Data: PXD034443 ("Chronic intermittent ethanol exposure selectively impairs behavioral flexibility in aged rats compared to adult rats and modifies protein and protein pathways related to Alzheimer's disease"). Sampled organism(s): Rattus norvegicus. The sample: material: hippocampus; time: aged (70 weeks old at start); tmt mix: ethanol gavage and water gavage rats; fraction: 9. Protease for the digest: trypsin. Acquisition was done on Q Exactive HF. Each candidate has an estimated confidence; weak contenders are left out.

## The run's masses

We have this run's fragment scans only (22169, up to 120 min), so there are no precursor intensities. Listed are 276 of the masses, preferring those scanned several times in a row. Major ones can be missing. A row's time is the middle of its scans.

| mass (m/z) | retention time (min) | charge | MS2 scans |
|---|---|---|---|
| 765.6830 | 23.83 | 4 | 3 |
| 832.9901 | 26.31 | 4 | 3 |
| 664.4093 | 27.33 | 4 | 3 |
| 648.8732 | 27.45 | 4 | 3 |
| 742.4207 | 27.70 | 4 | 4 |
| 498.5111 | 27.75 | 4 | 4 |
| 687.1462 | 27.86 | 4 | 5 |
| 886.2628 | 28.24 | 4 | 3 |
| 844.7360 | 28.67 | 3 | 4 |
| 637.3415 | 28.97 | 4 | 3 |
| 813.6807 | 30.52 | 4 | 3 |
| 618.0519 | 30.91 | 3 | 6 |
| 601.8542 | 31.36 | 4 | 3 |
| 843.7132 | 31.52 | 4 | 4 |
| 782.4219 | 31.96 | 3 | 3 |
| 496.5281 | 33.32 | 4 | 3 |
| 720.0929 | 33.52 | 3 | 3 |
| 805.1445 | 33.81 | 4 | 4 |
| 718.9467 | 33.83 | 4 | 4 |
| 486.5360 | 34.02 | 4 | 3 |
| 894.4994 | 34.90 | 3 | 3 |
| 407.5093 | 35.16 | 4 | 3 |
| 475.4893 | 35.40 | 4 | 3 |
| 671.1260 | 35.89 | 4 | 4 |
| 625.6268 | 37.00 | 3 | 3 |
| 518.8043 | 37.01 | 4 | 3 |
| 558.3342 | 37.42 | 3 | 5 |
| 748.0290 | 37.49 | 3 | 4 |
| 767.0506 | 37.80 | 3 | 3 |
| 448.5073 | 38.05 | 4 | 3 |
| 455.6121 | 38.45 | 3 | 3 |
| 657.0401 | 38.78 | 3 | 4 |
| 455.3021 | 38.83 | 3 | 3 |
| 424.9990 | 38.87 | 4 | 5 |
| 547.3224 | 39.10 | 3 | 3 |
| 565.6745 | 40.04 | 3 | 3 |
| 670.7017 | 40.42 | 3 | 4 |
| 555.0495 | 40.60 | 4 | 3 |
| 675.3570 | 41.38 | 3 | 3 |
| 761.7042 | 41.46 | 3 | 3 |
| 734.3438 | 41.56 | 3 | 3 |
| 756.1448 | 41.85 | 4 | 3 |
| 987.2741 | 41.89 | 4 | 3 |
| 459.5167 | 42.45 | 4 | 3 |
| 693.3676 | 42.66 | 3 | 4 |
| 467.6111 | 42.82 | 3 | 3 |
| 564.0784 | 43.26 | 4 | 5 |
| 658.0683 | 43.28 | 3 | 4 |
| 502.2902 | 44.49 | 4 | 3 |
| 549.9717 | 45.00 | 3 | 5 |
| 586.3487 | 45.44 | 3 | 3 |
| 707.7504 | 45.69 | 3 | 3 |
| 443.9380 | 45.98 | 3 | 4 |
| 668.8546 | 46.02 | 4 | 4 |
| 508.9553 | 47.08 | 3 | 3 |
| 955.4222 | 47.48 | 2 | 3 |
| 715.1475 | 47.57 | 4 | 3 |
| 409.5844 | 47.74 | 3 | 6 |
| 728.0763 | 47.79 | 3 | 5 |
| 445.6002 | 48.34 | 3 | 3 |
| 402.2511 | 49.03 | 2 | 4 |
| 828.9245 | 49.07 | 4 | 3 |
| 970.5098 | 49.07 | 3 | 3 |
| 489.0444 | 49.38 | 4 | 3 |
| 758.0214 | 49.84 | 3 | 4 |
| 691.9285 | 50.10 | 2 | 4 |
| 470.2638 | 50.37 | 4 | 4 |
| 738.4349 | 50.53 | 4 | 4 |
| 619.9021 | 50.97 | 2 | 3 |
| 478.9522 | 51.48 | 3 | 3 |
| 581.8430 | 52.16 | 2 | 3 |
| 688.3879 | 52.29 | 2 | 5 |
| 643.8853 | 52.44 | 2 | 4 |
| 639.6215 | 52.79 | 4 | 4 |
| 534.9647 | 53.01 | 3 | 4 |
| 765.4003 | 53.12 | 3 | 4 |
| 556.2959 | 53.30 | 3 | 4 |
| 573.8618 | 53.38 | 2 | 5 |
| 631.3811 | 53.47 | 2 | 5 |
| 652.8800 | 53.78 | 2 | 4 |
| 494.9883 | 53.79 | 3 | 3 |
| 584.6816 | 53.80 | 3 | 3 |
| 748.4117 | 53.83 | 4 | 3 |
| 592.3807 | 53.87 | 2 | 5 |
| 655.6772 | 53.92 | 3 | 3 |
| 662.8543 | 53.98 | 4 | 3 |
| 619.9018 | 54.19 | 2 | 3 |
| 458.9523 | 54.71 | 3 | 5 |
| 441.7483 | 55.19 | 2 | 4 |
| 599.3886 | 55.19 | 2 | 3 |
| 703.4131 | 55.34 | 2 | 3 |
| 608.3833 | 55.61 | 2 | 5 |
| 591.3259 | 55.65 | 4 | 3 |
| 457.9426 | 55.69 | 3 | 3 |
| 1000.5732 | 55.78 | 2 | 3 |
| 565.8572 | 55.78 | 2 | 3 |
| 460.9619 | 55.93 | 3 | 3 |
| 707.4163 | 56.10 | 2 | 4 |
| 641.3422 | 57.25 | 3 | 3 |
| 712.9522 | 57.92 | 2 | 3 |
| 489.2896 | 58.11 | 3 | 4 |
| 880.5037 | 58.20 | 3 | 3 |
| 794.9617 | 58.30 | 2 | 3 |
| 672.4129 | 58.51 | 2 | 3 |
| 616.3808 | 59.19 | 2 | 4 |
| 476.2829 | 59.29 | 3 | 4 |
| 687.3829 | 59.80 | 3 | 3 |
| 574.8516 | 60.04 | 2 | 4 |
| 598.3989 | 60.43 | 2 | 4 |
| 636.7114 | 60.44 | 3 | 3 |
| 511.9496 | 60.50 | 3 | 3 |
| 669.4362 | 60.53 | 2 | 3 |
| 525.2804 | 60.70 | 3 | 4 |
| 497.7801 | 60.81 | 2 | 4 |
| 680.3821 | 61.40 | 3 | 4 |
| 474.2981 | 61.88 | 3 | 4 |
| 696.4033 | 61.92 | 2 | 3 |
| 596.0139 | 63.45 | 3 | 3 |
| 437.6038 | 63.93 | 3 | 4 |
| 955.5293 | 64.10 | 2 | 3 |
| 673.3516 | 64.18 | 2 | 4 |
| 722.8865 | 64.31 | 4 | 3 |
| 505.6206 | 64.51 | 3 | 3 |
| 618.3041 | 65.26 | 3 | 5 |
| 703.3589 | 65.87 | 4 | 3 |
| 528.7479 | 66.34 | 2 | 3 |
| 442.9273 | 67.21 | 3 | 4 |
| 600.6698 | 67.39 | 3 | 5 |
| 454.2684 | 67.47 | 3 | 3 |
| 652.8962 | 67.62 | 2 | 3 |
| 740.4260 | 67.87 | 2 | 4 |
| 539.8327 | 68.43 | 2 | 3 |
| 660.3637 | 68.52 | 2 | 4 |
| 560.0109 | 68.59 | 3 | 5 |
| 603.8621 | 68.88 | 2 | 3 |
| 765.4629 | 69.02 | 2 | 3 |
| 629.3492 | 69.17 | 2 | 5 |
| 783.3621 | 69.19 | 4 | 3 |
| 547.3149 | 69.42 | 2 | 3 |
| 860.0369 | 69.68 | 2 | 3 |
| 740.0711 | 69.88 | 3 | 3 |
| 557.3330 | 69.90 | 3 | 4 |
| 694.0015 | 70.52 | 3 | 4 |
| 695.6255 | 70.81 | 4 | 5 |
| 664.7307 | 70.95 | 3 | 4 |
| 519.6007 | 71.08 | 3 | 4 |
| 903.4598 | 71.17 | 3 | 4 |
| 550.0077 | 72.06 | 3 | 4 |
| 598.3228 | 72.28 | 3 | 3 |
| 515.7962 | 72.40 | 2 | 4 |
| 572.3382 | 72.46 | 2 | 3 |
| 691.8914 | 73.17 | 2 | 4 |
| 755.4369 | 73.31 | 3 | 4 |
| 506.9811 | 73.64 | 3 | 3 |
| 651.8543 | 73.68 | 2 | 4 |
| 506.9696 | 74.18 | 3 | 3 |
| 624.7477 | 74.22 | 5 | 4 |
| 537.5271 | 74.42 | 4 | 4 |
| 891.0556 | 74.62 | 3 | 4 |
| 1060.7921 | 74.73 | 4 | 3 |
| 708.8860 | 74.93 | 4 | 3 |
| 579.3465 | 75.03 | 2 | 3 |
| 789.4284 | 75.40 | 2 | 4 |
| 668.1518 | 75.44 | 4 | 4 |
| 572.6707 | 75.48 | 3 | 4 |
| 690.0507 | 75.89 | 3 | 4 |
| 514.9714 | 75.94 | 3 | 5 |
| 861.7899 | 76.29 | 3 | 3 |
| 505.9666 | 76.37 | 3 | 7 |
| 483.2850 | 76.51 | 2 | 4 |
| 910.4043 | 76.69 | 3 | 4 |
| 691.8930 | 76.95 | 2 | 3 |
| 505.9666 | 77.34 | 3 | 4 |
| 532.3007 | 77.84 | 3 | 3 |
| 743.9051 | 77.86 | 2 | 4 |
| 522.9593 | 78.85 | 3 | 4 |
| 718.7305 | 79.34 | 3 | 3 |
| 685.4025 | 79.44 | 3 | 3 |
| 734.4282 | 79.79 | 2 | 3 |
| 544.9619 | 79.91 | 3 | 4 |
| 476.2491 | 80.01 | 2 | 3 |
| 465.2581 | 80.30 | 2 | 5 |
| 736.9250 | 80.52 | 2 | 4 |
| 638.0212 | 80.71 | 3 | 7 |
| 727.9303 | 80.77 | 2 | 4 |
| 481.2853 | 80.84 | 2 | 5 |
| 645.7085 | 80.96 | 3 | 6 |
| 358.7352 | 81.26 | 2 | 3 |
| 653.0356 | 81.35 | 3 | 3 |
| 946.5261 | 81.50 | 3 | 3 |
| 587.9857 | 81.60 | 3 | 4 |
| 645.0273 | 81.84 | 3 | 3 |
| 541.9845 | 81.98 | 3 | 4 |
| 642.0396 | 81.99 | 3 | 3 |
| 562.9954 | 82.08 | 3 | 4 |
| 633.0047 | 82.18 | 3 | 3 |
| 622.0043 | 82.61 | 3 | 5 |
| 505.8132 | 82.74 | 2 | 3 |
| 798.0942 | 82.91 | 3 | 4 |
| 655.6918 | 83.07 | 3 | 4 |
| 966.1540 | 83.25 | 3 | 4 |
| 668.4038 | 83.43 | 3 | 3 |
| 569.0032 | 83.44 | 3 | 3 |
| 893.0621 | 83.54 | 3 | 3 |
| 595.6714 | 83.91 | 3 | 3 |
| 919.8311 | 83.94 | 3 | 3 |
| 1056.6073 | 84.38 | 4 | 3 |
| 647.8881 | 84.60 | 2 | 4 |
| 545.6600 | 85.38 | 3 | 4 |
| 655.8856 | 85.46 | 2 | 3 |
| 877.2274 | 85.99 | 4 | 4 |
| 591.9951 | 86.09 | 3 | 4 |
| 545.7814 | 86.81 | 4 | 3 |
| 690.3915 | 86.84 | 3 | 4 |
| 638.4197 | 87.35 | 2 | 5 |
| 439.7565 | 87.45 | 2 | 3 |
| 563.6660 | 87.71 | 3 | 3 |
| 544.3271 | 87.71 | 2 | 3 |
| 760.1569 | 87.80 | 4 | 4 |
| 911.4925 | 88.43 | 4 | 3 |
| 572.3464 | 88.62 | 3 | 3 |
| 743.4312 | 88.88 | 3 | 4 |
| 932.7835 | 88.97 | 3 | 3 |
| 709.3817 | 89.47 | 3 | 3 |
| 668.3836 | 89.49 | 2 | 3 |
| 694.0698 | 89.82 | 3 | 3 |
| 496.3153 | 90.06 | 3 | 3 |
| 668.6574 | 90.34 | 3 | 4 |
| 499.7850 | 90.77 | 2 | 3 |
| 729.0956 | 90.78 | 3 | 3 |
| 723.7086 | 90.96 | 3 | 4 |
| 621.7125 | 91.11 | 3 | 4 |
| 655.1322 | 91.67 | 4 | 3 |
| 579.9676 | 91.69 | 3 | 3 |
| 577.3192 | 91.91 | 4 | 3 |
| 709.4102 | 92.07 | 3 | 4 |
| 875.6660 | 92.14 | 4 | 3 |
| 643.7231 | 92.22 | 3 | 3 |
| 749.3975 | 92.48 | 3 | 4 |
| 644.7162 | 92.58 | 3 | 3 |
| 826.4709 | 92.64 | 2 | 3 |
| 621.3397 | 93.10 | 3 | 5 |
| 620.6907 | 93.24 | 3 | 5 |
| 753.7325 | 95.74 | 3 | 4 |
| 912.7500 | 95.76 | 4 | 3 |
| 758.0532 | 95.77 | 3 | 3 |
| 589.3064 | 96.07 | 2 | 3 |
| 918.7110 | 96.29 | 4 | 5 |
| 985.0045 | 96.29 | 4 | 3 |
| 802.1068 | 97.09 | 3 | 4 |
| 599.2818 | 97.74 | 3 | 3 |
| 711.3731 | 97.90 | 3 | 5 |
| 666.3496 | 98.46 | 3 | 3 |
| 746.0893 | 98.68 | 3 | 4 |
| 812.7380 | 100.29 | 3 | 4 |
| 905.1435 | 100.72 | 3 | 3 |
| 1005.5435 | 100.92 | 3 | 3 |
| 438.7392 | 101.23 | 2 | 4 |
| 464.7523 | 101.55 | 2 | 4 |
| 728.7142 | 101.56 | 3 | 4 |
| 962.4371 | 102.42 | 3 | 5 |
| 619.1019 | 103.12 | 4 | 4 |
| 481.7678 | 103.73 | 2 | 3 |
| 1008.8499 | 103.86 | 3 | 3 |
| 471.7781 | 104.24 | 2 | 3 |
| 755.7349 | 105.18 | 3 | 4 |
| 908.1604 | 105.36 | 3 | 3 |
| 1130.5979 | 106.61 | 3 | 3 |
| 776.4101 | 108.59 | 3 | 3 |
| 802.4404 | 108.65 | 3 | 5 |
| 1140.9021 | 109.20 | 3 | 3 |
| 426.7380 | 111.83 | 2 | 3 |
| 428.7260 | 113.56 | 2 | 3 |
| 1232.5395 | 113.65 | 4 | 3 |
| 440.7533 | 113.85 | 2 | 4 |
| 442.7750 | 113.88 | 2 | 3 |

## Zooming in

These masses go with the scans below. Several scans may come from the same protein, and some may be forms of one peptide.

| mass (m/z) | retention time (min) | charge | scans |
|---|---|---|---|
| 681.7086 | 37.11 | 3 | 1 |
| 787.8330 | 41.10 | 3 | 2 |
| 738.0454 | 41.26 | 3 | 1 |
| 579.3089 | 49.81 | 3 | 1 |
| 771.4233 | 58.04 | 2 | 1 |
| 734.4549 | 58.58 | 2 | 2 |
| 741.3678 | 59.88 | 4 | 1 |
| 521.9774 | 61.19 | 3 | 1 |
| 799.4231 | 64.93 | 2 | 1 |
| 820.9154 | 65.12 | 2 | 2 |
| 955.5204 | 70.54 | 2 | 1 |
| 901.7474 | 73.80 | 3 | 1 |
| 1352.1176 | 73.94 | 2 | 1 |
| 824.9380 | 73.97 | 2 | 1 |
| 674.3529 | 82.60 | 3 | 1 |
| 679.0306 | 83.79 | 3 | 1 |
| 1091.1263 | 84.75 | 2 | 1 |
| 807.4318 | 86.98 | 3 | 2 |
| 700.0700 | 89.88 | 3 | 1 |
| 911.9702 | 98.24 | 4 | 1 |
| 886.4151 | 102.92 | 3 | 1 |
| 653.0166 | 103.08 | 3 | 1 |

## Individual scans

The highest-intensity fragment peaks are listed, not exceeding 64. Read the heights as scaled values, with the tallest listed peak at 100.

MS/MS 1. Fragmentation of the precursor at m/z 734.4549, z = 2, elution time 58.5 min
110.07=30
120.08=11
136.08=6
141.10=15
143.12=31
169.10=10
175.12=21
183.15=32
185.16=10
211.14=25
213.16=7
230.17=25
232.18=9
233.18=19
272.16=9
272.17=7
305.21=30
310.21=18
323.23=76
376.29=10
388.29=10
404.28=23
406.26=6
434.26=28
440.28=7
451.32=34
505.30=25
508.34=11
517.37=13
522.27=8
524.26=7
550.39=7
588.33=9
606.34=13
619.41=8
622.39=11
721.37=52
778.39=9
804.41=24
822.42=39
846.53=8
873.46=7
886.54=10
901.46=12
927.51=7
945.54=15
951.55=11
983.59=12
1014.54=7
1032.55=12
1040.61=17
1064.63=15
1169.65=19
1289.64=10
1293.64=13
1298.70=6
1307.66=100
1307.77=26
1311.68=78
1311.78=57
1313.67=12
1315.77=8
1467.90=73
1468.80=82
Marked peaks:
y1	451.32
y2	508.34
y3	622.39
y6	951.55
y7	1064.63
b1	404.28
b2	517.37
b5	846.53
a1	376.29
p	1467.90
whole tag	305.21
Peptide: [+304.2071]-VISELNGK[+304.2071] - 0.90
From: Large ribosomal subunit protein P2 (Rplp2, P02401)

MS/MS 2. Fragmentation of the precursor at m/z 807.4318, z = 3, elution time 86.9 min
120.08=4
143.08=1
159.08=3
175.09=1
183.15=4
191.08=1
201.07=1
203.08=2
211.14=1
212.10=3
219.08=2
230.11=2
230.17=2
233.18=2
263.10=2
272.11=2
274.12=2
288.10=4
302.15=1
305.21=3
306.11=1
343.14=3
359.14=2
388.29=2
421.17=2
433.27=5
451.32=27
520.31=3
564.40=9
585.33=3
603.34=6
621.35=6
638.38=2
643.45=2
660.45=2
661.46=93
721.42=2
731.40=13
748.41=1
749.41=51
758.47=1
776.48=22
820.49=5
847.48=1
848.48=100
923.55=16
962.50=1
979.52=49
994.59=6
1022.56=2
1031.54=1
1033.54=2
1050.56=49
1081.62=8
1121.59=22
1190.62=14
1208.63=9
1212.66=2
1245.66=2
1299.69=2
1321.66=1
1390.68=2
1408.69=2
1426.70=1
Marked peaks:
y1	451.32
y2	564.40
y3	661.46
y4	776.48
y5	923.55
y6	994.59
y7	1081.62
y8	1212.66
y9	1299.69
b1	433.27
b2	520.31
b3	621.35
b4	749.41
b5	848.48
b6	979.52
b7	1050.56
b8	1121.59
b9	1208.63
b11	1426.70
y3-H2O	643.45
y4-H2O	758.47
b3-H2O	603.34
b4-H2O	731.40
b6-NH3	962.50
b7-NH3	1033.54
b9-H2O	1190.62
b10-H2O	1321.66
b11-H2O	1408.69
a4	721.42
a5	820.49
a7	1022.56
internal AA	143.08
internal AS	159.08
internal MA-CO	175.09
internal PL-CO	183.15
internal SM-CO	191.08
internal SM-H2O	201.07
internal MA	203.08
internal PL	211.14
internal TQ-H2O	212.10
internal SM	219.08
internal TQ	230.11
internal FD	263.10
internal MAA	274.12
internal SMS-H2O	288.10
internal VMA	302.15
internal SMS	306.11
internal SAFD	421.17
F immonium	120.08
whole tag	305.21
Peptide: [+304.2071]-QSTQVMAASMSAFDPLK[+304.2071] - 0.99
From: RCG52996, isoform CRA_a (Tfg, Q6AYR1)

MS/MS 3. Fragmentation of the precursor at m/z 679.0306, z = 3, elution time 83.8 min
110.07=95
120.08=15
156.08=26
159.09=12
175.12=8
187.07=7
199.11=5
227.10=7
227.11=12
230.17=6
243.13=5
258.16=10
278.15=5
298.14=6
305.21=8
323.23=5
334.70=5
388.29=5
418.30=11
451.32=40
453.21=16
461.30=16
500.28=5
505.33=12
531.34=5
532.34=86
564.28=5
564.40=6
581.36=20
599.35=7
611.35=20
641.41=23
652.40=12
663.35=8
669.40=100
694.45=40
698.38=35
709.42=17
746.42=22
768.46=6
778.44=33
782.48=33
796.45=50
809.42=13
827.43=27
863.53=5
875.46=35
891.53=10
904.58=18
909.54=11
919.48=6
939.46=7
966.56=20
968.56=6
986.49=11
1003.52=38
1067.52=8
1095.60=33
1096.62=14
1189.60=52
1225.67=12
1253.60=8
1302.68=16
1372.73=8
Marked peaks:
y1	175.12
y4	564.28
y5	663.35
y7	939.46
y8	1067.52
y9	1253.60
b2	461.30
b3	532.34
b4	669.40
b5	782.48
b6	968.56
b7	1096.62
b8	1225.67
b9	1372.73
y2-CH4SO	258.16
y4-CH4SO	500.28
y5-CH4SO	599.35
y6-CH4SO	746.42
y7-CH4SO	875.46
y8-CH4SO	1003.52
y9-CH4SO	1189.60
y10-CH4SO	1302.68
a4	641.41
H immonium	110.07
F immonium	120.08
W immonium	159.09
whole tag	305.21
Peptide: [+304.2071]-GVAHLWQEFVLEM[+15.9949]R - 0.99
From: Rab3 GTPase-activating protein catalytic subunit (Fragments) (Rab3gap1, P69735)
Further peaks fit a co-eluting peptide: [+304.2071]-SLFGSIGEIESC[+57.0215]K[+304.2071] (3+, m/z 679.04): y1 451.32, b2 505.33, y2 611.35, b3 652.40, y3 698.38, b4 709.42, b5 796.45, y4 827.43, b6 909.54, b7 966.56, b8 1095.60

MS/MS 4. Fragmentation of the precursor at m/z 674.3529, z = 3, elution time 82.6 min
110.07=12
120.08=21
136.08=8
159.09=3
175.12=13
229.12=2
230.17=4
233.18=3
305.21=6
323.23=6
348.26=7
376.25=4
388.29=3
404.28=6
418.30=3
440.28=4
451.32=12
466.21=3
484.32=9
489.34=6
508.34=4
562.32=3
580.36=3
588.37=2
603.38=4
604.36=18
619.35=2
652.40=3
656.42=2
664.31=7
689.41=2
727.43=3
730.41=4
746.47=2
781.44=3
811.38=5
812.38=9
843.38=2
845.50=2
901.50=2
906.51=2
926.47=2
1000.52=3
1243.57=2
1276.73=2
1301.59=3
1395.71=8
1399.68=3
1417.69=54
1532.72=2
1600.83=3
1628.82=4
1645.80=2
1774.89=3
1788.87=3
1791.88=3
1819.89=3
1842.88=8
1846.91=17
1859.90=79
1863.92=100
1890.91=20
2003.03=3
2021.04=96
Marked peaks:
y1	175.12
y14	1395.71
y15	1532.72
y16	1645.80
b1	376.25
b2	489.34
b14	1628.82
a1	348.26
a14	1600.83
p	2021.04
F immonium	120.08
whole tag	305.21
Peptide: [+304.2071]-ALDVGSGSGILTAC[+57.0215]FAR, carrying a sodium ion in place of a proton (+21.982 Da) at an undetermined site - 0.30
From: Protein-L-isoaspartate(D-aspartate) O-methyltransferase (Pcmt1, P22062), if the peptide is right

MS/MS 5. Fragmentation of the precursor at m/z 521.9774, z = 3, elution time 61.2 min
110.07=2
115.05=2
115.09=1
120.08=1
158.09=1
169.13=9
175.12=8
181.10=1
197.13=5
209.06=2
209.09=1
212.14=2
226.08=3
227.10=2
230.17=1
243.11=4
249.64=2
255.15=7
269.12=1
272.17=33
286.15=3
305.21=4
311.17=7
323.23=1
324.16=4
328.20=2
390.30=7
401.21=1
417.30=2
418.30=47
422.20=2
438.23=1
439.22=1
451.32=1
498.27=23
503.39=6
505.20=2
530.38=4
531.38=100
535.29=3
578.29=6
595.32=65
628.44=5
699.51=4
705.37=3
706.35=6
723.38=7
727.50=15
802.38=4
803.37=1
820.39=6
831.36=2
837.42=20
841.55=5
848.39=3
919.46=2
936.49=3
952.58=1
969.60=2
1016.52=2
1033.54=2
Marked peaks:
y1	175.12
y2	272.17
y3	401.21
y4	498.27
y4 2+	249.64
y5	595.32
y6	723.38
y7	837.42
y8	936.49
y9	1033.54
b1	418.30
b2	531.38
b3	628.44
b4	727.50
b5	841.55
b6	969.60
y1-NH3	158.09
y2-NH3	255.15
y5-NH3	578.29
y6-H2O	705.37
y6-NH3	706.35
y7-NH3	820.39
y8-NH3	919.46
y9-NH3	1016.52
b6-NH3	952.58
a1	390.30
a2	503.39
a4	699.51
internal PV-CO	169.13
internal PV	197.13
internal PE-H2O	209.09
internal PE	227.10
internal NQ	243.11
internal PVN	311.17
internal PPE	324.16
whole tag	305.21
Peptide: [+304.2071]-LIPVNQPPEPR - 0.99
From: CRACD like (Cracdl, A0A8I6AQQ3)

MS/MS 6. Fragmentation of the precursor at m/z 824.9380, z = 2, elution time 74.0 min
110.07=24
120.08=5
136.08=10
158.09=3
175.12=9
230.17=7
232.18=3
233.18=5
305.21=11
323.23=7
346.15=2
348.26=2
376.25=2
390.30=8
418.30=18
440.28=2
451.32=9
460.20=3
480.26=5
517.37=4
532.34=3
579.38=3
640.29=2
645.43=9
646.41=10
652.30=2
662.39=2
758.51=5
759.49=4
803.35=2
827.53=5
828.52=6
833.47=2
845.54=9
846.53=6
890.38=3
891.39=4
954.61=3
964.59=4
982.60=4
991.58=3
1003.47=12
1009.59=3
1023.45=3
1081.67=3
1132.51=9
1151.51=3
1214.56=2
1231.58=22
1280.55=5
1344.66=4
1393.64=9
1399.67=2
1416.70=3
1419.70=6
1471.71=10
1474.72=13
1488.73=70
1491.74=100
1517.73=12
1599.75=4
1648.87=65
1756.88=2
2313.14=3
Marked peaks:
y1	175.12
y5	640.29
y6	803.35
y7	890.38
y8	1003.47
y9	1132.51
y10	1231.58
b1	418.30
b2	517.37
b3	646.41
b4	759.49
b5	846.53
b6	1009.59
y1-NH3	158.09
y3-NH3	346.15
y4-NH3	460.20
y10-NH3	1214.56
b5-H2O	828.52
b6-H2O	991.58
a1	390.30
p	1648.87
Y immonium	136.08
whole tag	305.21
Peptide: [+304.2071]-IVEISYYNMGR - 0.99
From: Brefeldin A-inhibited guanine nucleotide-exchange protein 1 (Arfgef1, D4A631)

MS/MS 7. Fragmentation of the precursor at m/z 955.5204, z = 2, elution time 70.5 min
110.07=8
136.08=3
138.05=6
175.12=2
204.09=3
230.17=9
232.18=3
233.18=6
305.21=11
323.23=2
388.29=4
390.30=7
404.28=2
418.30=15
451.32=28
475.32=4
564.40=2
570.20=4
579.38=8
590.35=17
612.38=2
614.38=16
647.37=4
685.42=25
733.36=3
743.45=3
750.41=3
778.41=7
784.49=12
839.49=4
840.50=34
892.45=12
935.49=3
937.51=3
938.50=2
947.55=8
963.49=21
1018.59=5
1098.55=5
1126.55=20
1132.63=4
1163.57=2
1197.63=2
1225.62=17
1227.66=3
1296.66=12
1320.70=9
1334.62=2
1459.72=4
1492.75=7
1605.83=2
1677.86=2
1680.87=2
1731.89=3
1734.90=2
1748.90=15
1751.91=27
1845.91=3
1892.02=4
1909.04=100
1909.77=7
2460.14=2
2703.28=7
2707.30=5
Marked peaks:
y1	451.32
y2	614.38
y3	685.42
y4	784.49
y5	947.55
y6	1018.59
y7	1132.63
y9	1320.70
y11	1492.75
b1	418.30
b2	475.32
b3	590.35
b4	647.37
b5	778.41
b6	892.45
b7	963.49
b8	1126.55
b9	1225.62
b10	1296.66
b11	1459.72
a1	390.30
a5	750.41
a7	935.49
a9	1197.63
Y immonium	136.08
whole tag	305.21
Peptide: [+304.2071]-IGDGMNAYVAYK[+304.2071] - 0.99
From: Sorting nexin-1 (Snx1, Q99N27)

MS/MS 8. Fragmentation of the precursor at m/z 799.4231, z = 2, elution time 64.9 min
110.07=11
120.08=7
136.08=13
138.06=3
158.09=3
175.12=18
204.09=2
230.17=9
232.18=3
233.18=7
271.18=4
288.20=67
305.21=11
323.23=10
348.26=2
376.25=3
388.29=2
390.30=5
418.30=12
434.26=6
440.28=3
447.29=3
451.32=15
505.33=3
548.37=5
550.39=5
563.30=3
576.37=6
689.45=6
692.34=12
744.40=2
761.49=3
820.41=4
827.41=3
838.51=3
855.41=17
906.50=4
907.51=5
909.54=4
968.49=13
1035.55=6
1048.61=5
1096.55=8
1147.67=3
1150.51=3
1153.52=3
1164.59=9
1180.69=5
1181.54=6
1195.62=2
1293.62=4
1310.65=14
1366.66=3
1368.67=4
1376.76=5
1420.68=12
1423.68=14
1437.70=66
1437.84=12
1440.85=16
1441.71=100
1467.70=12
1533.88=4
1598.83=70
Marked peaks:
y1	175.12
y2	288.20
y7	906.50
y8	1035.55
y9	1164.59
b1	434.26
b2	563.30
b3	692.34
b4	855.41
b5	968.49
b6	1096.55
b7	1195.62
b8	1310.65
y1-NH3	158.09
y2-NH3	271.18
b8-NH3	1293.62
a4	827.41
Y immonium	136.08
whole tag	305.21
y7 isotope	907.51
Peptide: [+304.2071]-EEEYLQVDLR - 0.99
From: Epithelial discoidin domain-containing receptor 1 (Ddr1, Q63474)

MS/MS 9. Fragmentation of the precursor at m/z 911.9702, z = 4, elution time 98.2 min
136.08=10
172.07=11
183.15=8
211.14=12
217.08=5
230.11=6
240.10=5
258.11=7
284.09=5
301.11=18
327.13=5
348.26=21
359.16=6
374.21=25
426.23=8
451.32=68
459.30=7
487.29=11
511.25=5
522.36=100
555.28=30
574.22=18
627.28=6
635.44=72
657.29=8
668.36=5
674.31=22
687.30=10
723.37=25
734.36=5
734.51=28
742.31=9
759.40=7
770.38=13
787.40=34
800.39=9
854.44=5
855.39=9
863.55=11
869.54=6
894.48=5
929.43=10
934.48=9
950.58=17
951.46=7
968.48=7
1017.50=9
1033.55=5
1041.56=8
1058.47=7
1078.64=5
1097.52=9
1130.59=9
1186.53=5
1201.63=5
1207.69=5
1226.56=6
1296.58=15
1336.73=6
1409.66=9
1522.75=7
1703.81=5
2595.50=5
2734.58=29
Marked peaks:
y1	451.32
y2	522.36
y3	635.44
y4	734.51
y5	863.55
y6	950.58
y7	1078.64
y8	1207.69
y9	1336.73
b2	172.07
b3	301.11
b5	511.25
b6	674.31
b7	787.40
b3-NH3	284.09
b6-NH3	657.29
b7-NH3	770.38
a7	759.40
internal PL-CO	183.15
internal PL	211.14
internal SE	217.08
internal TQ	230.11
internal QE-H2O	240.10
internal QE	258.11
internal TQE	359.16
internal PLY	374.21
internal PVTQ	426.23
internal PLYI	487.29
internal PVTQE	555.28
internal PMTED	574.22
internal PAPMTE	627.28
internal PMTEDL	687.30
Y immonium	136.08
Peptide: NGEPLYIPVTQEPAPMTEDLLEEQSEVLAK[+304.2071] - 0.90
From: Rab3 GTPase-activating protein catalytic subunit (Fragments) (Rab3gap1, P69735)

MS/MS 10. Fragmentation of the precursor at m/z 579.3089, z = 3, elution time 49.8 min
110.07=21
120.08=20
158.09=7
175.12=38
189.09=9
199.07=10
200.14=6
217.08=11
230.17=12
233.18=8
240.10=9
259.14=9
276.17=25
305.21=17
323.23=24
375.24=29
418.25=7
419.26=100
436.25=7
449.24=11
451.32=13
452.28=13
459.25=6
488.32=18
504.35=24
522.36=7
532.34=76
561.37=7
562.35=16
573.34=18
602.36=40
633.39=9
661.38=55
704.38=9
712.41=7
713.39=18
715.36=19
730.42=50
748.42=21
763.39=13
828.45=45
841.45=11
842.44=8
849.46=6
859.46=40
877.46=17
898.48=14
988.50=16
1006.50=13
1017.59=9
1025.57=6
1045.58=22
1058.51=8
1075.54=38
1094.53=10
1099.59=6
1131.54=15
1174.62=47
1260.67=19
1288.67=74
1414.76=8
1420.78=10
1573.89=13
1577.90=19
Marked peaks:
y1	175.12
y2	276.17
y3	375.24
y4	488.32
y5	602.36
y6	730.42
y7	859.46
y8	988.50
y9	1075.54
b1	419.26
b2	532.34
b3	661.38
b4	748.42
b5	877.46
b6	1006.50
y1-NH3	158.09
y2-NH3	259.14
y6-H2O	712.41
y6-NH3	713.39
y7-H2O	841.45
y7-NH3	842.44
y9-NH3	1058.51
a2	504.35
a3	633.39
a5	849.46
internal ES-CO	189.09
internal ES-H2O	199.07
internal ES	217.08
whole tag	305.21
Peptide: [+304.2071]-NIESEEQNLVTR - 0.99
From: Delta(14)-sterol reductase LBR (Lbr, A6JGK3)

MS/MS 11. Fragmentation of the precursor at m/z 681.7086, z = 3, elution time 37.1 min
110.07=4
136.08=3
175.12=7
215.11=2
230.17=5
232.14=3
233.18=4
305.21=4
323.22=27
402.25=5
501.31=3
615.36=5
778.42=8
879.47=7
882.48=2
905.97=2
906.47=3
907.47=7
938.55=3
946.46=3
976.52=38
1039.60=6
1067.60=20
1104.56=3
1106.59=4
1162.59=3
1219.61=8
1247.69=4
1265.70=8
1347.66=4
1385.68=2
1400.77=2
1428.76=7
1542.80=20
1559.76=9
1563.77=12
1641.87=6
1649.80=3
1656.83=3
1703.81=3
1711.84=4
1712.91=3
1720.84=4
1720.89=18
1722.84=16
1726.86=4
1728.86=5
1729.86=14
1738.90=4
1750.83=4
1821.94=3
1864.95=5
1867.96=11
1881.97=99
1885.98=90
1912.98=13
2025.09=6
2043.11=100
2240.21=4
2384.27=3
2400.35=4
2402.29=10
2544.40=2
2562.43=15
Marked peaks: none
Peptide: none found

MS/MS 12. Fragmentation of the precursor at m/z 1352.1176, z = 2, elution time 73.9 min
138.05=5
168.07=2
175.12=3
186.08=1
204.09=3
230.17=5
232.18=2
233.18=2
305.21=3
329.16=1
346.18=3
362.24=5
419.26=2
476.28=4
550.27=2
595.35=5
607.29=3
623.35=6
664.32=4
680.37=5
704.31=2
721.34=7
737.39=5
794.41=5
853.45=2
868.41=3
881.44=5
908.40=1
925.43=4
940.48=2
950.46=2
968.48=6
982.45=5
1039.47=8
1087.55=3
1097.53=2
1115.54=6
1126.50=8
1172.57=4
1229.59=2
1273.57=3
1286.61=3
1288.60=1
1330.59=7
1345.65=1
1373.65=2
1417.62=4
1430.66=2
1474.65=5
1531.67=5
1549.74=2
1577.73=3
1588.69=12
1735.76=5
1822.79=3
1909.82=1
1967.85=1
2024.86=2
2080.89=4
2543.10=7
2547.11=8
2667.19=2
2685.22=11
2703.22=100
Marked peaks:
y1	175.12
y4	346.18
y6	550.27
y7	607.29
y8	664.32
y9	721.34
y10	868.41
y11	925.43
y12	982.45
y13	1039.47
y14	1126.50
y15	1273.57
y16	1330.59
y17	1417.62
y18	1474.65
y19	1531.67
y20	1588.69
y21	1735.76
y22	1822.79
y23	1909.82
y26	2080.89
b1	362.24
b2	419.26
b3	476.28
b4	623.35
b5	680.37
b6	737.39
b7	794.41
b8	881.44
b9	968.48
b10	1115.54
b11	1172.57
b12	1229.59
b13	1286.61
b14	1373.65
b15	1430.66
b16	1577.73
y4-NH3	329.16
y9-NH3	704.31
y11-NH3	908.40
b9-H2O	950.46
b10-H2O	1097.53
a4	595.35
a8	853.45
a9	940.48
a10	1087.55
a14	1345.65
a16	1549.74
p	2703.22
whole tag	305.21
Peptide: [+304.2071]-GGGFGGGSSFGGGSGFSGGGFGGGGFGGGR - 0.99
From: Keratin, type II cytoskeletal 2 epidermal (KRT2, P35908, Homo sapiens) (or a close relative), a common contaminant

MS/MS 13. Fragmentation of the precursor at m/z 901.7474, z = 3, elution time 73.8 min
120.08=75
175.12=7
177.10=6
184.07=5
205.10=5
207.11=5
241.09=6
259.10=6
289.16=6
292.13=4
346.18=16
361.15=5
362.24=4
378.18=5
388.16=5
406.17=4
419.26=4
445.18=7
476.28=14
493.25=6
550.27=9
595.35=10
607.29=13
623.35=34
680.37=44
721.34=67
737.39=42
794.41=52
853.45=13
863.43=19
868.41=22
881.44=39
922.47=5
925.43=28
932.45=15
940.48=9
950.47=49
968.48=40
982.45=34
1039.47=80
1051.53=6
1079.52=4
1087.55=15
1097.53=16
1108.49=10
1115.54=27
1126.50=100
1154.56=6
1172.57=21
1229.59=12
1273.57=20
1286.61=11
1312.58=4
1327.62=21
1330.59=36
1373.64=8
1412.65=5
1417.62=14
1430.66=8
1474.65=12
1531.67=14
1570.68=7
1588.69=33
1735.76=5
The same neutral mass as scan 12, at another charge and at about the same time. Recurring here: that scan's y14, y15, y16, y17, y18, y19, y20 and y21.
Marked peaks:
y1	175.12
y3	289.16
y4	346.18
y5	493.25
y6	550.27
y7	607.29
y9	721.34
y10	868.41
y11	925.43
y12	982.45
y13	1039.47
y14	1126.50
y15	1273.57
y16	1330.59
y17	1417.62
y18	1474.65
y19	1531.67
y20	1588.69
y21	1735.76
b1	362.24
b2	419.26
b3	476.28
b4	623.35
b5	680.37
b6	737.39
b7	794.41
b8	881.44
b9	968.48
b10	1115.54
b11	1172.57
b12	1229.59
b13	1286.61
b14	1373.64
b15	1430.66
y14-H2O	1108.49
y16-H2O	1312.58
y20-H2O	1570.68
b8-H2O	863.43
b9-H2O	950.47
b10-H2O	1097.53
b11-H2O	1154.56
b15-H2O	1412.65
a4	595.35
a8	853.45
a9	940.48
a10	1087.55
internal GF-CO	177.10
internal GF	205.10
internal GGGS	259.10
internal SFG	292.13
F immonium	120.08
Peptide: [+304.2071]-GGGFGGGSSFGGGSGFSGGGFGGGGFGGGR - 0.99
From: Keratin, type II cytoskeletal 2 epidermal (KRT2, P35908, Homo sapiens) (or a close relative), a common contaminant

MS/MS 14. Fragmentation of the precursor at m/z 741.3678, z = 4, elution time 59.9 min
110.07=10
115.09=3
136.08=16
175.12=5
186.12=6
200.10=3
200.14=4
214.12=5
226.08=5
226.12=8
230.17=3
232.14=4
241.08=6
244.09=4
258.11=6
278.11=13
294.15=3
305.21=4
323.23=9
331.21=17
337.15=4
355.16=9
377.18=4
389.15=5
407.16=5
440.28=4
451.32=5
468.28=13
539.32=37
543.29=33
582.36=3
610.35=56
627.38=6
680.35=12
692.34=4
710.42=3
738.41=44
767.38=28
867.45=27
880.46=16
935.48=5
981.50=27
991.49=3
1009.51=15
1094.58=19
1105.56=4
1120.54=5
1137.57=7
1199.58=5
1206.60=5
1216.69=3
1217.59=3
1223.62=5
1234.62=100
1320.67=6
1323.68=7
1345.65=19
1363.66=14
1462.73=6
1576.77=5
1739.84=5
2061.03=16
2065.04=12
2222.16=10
Marked peaks:
y1	175.12
y2	232.14
y3	331.21
y5	543.29
y6	680.35
y7	767.38
y8	880.46
y9	1009.51
y10	1137.57
y11	1234.62
y12	1363.66
y13	1462.73
y14	1576.77
y15	1739.84
y17 2+	991.49
b1	468.28
b2	539.32
b3	610.35
b4	738.41
b5	867.45
b6	981.50
b7	1094.58
b8	1223.62
y10-NH3	1120.54
y11-NH3	1217.59
y12-H2O	1345.65
b8-NH3	1206.60
a1	440.28
a3	582.36
a4	710.42
internal NV-CO	186.12
internal AQ	200.10
internal NV	214.12
internal EN-H2O	226.08
internal PQ	226.12
internal EN	244.09
internal QE	258.11
internal YN	278.11
internal EPQ-H2O	337.15
internal EPQ	355.16
internal YNV	377.18
internal EYN-H2O	389.15
internal EYN	407.16
internal PQEISH	692.34
H immonium	110.07
Y immonium	136.08
whole tag	305.21
Peptide: [+304.2071]-YAAQENLEYNVEPQEISHPDVGR - 0.99
From: F-box only protein 21 (Predicted) (Fbxo21, A6J1M6)

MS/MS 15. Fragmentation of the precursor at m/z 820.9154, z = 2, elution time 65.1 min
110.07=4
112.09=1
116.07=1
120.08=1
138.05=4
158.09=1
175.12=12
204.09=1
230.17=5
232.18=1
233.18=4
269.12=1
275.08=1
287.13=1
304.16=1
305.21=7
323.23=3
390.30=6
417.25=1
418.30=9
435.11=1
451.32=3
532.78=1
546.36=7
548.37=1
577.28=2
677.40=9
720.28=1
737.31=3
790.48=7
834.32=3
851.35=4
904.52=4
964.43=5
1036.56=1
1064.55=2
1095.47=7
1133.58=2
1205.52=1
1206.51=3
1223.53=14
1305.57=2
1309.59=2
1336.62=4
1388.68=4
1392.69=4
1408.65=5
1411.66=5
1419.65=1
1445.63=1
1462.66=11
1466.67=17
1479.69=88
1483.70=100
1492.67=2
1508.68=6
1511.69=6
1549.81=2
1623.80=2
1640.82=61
Marked peaks:
y1	175.12
y2	304.16
y3	417.25
y4	577.28
y5	737.31
y6	851.35
y7	964.43
y8	1095.47
y9	1223.53
b1	418.30
b2	546.36
b3	677.40
b4	790.48
b5	904.52
b6	1064.55
y1-NH3	158.09
y2-NH3	287.13
y5-NH3	720.28
y6-NH3	834.32
y9-H2O	1205.52
y9-NH3	1206.51
a1	390.30
a6	1036.56
p	1640.82
internal NC[+57.0215]C[+57.0215]	435.11
R-NH3 immonium	112.09
whole tag	305.21
Peptide: [+304.2071]-LQMLNC[+57.0215]C[+57.0215]IER - 0.99
From: Rab3 GTPase-activating protein catalytic subunit (Fragments) (Rab3gap1, P69735)

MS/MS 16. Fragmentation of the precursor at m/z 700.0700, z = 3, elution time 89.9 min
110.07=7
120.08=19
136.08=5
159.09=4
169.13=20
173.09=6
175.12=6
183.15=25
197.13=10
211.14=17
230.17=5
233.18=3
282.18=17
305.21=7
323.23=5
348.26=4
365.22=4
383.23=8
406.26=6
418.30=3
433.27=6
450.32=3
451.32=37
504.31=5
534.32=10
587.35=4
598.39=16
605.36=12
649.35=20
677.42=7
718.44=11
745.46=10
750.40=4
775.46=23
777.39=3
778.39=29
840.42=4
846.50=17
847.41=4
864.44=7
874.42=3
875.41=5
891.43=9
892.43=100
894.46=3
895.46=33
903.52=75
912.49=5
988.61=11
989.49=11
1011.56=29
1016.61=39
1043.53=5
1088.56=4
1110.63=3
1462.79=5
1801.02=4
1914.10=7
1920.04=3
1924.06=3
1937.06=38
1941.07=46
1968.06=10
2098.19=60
Marked peaks: none
Peptide: unknown

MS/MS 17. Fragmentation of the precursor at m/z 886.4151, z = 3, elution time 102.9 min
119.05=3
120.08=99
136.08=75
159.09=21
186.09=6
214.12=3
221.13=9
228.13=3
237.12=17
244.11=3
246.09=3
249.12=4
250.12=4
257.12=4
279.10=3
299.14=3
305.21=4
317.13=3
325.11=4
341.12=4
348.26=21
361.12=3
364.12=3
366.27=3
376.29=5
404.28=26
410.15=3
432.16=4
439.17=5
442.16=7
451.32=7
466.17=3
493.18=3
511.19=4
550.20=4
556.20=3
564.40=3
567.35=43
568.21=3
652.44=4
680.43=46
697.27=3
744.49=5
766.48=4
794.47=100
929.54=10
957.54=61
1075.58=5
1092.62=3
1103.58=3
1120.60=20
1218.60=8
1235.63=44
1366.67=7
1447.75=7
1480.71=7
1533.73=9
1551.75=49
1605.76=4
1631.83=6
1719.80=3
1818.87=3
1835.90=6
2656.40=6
Marked peaks:
y2	237.12
b1	404.28
b2	567.35
b3	680.43
b4	794.47
b5	957.54
b6	1120.60
b7	1235.63
b8	1366.67
b9	1480.71
b10	1551.75
b12	1719.80
b13	1818.87
b6-NH3	1103.58
b7-NH3	1218.60
b10-H2O	1533.73
b11-NH3	1605.76
a1	376.29
a3	652.44
a4	766.48
a5	929.54
internal NA	186.09
internal TF-CO	221.13
internal IN	228.13
internal GW	244.11
internal MN	246.09
internal TF	249.12
internal NAA	257.12
internal YD	279.10
internal MNA	317.13
internal DMN	361.12
internal DMNA	432.16
internal YYD	442.16
internal NYYD	556.20
F immonium	120.08
Y immonium	136.08
W immonium	159.09
whole tag	305.21
Peptide: [+304.2071]-VYINYYDMNAAN[-17.0265]VGWNGSTFA - 0.45 or [+304.2071]-VYINYYDMNAANVGWN[-17.0265]GSTFA - 0.20
From: Macrophage migration inhibitory factor (Mif, P30904), if the peptide is right

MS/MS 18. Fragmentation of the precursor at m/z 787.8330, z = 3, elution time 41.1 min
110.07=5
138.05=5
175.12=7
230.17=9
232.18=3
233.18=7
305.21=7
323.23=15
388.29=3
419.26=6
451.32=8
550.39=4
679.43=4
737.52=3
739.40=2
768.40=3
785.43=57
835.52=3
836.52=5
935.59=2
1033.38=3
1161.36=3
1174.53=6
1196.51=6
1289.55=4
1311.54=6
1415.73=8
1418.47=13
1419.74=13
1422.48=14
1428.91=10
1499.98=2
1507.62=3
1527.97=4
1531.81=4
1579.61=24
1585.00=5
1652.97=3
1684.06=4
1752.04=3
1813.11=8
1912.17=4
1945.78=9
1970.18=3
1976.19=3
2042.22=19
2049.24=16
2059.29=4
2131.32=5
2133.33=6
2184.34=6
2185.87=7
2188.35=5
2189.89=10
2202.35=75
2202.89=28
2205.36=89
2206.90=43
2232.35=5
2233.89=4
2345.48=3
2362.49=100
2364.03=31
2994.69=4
Marked peaks:
y1	451.32
y2	550.39
y3	679.43
y5	835.52
b1	737.52
whole tag	305.21
Peptide: [+304.2071]-K[+304.2071]K[+304.2071]EEVGVEVK[+304.2071] - 0.90
From: F-box only protein 21 (Predicted) (Fbxo21, A6J1M6)

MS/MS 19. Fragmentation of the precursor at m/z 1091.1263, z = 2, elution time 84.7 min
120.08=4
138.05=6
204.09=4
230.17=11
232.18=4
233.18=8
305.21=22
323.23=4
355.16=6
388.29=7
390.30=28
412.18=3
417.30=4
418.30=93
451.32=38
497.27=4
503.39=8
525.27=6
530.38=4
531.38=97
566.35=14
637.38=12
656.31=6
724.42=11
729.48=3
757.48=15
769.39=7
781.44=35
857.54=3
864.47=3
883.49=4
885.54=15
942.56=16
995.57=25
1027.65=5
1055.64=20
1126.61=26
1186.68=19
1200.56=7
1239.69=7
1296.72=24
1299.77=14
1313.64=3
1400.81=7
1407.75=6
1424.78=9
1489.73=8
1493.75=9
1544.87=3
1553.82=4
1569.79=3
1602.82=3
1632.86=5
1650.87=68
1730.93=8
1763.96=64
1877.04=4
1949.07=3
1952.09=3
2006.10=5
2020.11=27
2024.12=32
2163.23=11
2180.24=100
Marked peaks:
y1	451.32
y2	566.35
y3	637.38
y4	724.42
y5	781.44
y7	995.57
y8	1126.61
y9	1239.69
y10	1296.72
y11	1424.78
y12	1553.82
y13	1650.87
y14	1763.96
b1	418.30
b2	531.38
b4	757.48
b5	885.54
b6	942.56
b7	1055.64
b8	1186.68
b9	1299.77
b10	1400.81
b12	1544.87
b14	1730.93
y6-H2O	864.47
y11-NH3	1407.75
y13-H2O	1632.86
a1	390.30
a2	503.39
a4	729.48
a5	857.54
a7	1027.65
internal PEQ	355.16
internal PEQG	412.18
internal PEQGL	525.27
internal PEQGLM	656.31
whole tag	305.21
Peptide: [+304.2071]-ILPEQGLMLTGSADK[+304.2071] - 0.99
From: Phospholipase A-2-activating protein (Plaa, P54319)

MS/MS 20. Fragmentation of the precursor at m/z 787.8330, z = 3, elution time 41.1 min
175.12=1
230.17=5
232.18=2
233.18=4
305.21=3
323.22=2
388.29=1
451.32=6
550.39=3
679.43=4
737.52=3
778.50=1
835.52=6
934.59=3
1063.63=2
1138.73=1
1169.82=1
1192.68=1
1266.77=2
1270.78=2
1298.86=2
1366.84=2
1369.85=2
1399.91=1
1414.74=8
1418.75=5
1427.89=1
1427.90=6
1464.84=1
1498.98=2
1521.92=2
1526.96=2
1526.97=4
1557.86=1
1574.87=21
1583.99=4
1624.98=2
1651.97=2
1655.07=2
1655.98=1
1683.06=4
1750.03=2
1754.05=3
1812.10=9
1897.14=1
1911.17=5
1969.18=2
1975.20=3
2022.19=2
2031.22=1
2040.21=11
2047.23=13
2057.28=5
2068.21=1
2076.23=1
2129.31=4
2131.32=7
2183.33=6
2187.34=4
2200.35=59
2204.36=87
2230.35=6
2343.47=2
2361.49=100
Same precursor as scan 18 and at about the same time. The peaks in common include scan 18's b1, y1, y2, y3 and y5.
Marked peaks:
y1	451.32
y2	550.39
y3	679.43
y4	778.50
y5	835.52
y6	934.59
y7	1063.63
y8	1192.68
y9	1624.98
b1	737.52
b2	1169.82
b3	1298.86
b4	1427.90
b5	1526.97
b6	1583.99
b7	1683.06
b8	1812.10
b9	1911.17
a4	1399.91
a5	1498.98
a7	1655.07
p	2361.49
whole tag	305.21
Peptide: [+304.2071]-K[+304.2071]K[+304.2071]EEVGVEVK[+304.2071] - 0.90
From: F-box only protein 21 (Predicted) (Fbxo21, A6J1M6)

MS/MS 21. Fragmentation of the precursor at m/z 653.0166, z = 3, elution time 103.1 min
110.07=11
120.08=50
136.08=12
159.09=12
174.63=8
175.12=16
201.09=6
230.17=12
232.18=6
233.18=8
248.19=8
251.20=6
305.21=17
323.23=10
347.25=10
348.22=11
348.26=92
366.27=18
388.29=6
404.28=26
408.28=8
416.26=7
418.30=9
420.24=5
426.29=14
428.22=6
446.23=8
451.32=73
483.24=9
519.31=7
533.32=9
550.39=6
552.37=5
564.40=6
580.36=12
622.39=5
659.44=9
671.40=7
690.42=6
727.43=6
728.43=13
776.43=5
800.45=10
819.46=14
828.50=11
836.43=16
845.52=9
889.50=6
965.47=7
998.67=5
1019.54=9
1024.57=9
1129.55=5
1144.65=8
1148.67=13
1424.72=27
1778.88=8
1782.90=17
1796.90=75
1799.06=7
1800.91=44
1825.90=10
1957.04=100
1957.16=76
Marked peaks: none
Peptide: no reliable match

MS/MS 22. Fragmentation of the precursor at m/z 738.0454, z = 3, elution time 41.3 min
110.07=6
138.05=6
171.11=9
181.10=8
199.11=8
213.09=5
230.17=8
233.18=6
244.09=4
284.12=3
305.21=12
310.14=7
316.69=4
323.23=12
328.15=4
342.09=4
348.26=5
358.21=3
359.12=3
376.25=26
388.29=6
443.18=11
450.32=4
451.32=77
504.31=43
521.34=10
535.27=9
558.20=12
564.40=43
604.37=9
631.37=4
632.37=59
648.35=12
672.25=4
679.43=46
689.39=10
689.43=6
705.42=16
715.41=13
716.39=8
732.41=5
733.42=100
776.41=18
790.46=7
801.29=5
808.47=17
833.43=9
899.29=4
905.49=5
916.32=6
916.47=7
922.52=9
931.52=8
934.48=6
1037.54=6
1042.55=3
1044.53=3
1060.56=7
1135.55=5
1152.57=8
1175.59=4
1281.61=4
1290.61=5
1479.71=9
Marked peaks:
y1	451.32
y2	564.40
y3	679.43
y4	808.47
y5	922.52
y6	1037.54
y7	1152.57
y8	1281.61
y10	1479.71
b1	376.25
b2	504.31
b3	632.37
b4	733.42
b6	931.52
b7	1060.56
b8	1175.59
b9	1290.61
y4-H2O	790.46
y5-NH3	905.49
y7-NH3	1135.55
b4-H2O	715.41
b4-NH3	716.39
b7-H2O	1042.55
a1	348.26
a3	604.37
a4	705.42
internal TP-CO	171.11
internal TP-H2O	181.10
internal TP	199.11
internal NE	244.09
internal PTE-H2O	310.14
internal PTE	328.15
internal DNE	359.12
internal PTED	443.18
internal PTEDD	558.20
internal PTEDDN	672.25
whole tag	305.21
Peptide: [+304.2071]-AQQTPTEDDNEDLK[+304.2071] - 0.99
From: MTCL family member 3 (Mtcl3, A0ABK0L8H3)

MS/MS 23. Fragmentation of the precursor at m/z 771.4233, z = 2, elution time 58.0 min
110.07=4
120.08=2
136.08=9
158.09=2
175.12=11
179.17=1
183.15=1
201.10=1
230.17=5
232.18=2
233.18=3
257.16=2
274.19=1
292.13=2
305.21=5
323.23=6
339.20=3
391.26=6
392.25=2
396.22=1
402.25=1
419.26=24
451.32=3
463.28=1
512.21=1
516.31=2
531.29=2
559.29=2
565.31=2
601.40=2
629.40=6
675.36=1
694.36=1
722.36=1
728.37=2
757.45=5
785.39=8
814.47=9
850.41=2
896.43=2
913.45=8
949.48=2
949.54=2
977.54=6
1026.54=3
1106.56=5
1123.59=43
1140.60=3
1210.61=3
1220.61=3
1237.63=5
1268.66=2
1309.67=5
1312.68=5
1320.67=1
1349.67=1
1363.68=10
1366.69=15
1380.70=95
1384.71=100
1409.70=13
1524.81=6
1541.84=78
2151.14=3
Marked peaks:
y1	175.12
y2	274.19
y3	402.25
y4	565.31
y5	728.37
y6	785.39
y7	913.45
y8	1026.54
y9	1123.59
b1	419.26
b2	516.31
b3	629.40
b4	757.45
b5	814.47
b6	977.54
b7	1140.60
b8	1268.66
y1-NH3	158.09
y2-NH3	257.16
y7-NH3	896.43
y9-NH3	1106.56
a1	391.26
a3	601.40
a6	949.54
p	1541.84
internal PLQ	339.20
internal PLQG	396.22
internal QGYY	512.21
internal PLQGY	559.29
internal PLQGYY	722.36
Y immonium	136.08
whole tag	305.21
Peptide: [+304.2071]-NPLQGYYQVR - 0.99
From: Adhesion G protein-coupled receptor L1 (Adgrl1, O88917)

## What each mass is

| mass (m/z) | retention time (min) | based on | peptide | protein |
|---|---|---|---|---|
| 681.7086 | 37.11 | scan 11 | unlabelled | - |
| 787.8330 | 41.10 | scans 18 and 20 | [+304.2071]-K[+304.2071]K[+304.2071]EEVGVEVK[+304.2071] | Fbxo21 |
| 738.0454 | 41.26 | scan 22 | [+304.2071]-AQQTPTEDDNEDLK[+304.2071] | Mtcl3 |
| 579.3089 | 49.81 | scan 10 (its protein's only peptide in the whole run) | [+304.2071]-NIESEEQNLVTR | Lbr (rests on one peptide) |
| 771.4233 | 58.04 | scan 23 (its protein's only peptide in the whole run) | [+304.2071]-NPLQGYYQVR | Adgrl1 (rests on one peptide) |
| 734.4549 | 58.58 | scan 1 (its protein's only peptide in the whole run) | [+304.2071]-VISELNGK[+304.2071] | Rplp2 (rests on one peptide) |
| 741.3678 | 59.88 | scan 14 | [+304.2071]-YAAQENLEYNVEPQEISHPDVGR | Fbxo21 |
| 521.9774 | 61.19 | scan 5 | [+304.2071]-LIPVNQPPEPR | Cracdl |
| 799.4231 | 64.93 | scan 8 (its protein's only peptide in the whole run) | [+304.2071]-EEEYLQVDLR | Ddr1 (rests on one peptide) |
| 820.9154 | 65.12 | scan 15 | [+304.2071]-LQMLNC[+57.0215]C[+57.0215]IER | Rab3gap1 |
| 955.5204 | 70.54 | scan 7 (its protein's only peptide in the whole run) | [+304.2071]-IGDGMNAYVAYK[+304.2071] | Snx1 (rests on one peptide) |
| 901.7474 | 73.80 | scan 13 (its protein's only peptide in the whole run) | [+304.2071]-GGGFGGGSSFGGGSGFSGGGFGGGGFGGGR | KRT2 of Homo sapiens (or a close relative), a contaminant (rests on one peptide) |
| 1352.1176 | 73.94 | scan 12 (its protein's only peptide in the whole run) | [+304.2071]-GGGFGGGSSFGGGSGFSGGGFGGGGFGGGR | KRT2 of Homo sapiens (or a close relative), a contaminant (rests on one peptide) |
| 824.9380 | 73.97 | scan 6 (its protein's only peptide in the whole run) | [+304.2071]-IVEISYYNMGR | Arfgef1 (rests on one peptide) |
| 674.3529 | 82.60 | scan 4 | [+304.2071]-ALDVGSGSGILTAC[+57.0215]FAR with a sodium ion in place of a proton (+21.982 Da) (unlocalised) (only a guess) | Pcmt1, if the peptide is right |
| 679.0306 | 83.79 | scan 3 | [+304.2071]-GVAHLWQEFVLEM[+15.9949]R | Rab3gap1 |
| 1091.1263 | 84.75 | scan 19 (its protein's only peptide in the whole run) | [+304.2071]-ILPEQGLMLTGSADK[+304.2071] | Plaa (rests on one peptide) |
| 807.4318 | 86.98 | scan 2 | [+304.2071]-QSTQVMAASMSAFDPLK[+304.2071] | Tfg |
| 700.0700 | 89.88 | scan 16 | unlabelled | - |
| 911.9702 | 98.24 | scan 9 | NGEPLYIPVTQEPAPMTEDLLEEQSEVLAK[+304.2071] | Rab3gap1 |
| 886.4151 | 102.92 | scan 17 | [+304.2071]-VYINYYDMNAAN[-17.0265]VGWNGSTFA (only a guess) | Mif, if the peptide is right |
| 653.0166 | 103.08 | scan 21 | unlabelled | - |

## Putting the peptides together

- Scans 3, 9 and 15: 3 peptides of Rab3 GTPase-activating protein catalytic subunit (Fragments) (Rab3gap1, P69735). These scans cover residues 269-282, 310-319 and 425-454 of its 775 residues.
- Scans 14, 18 and 20: 2 peptides of F-box only protein 21 (Predicted) (Fbxo21, A6J1M6). These scans cover residues 487-496 and 567-589 of its 632 residues.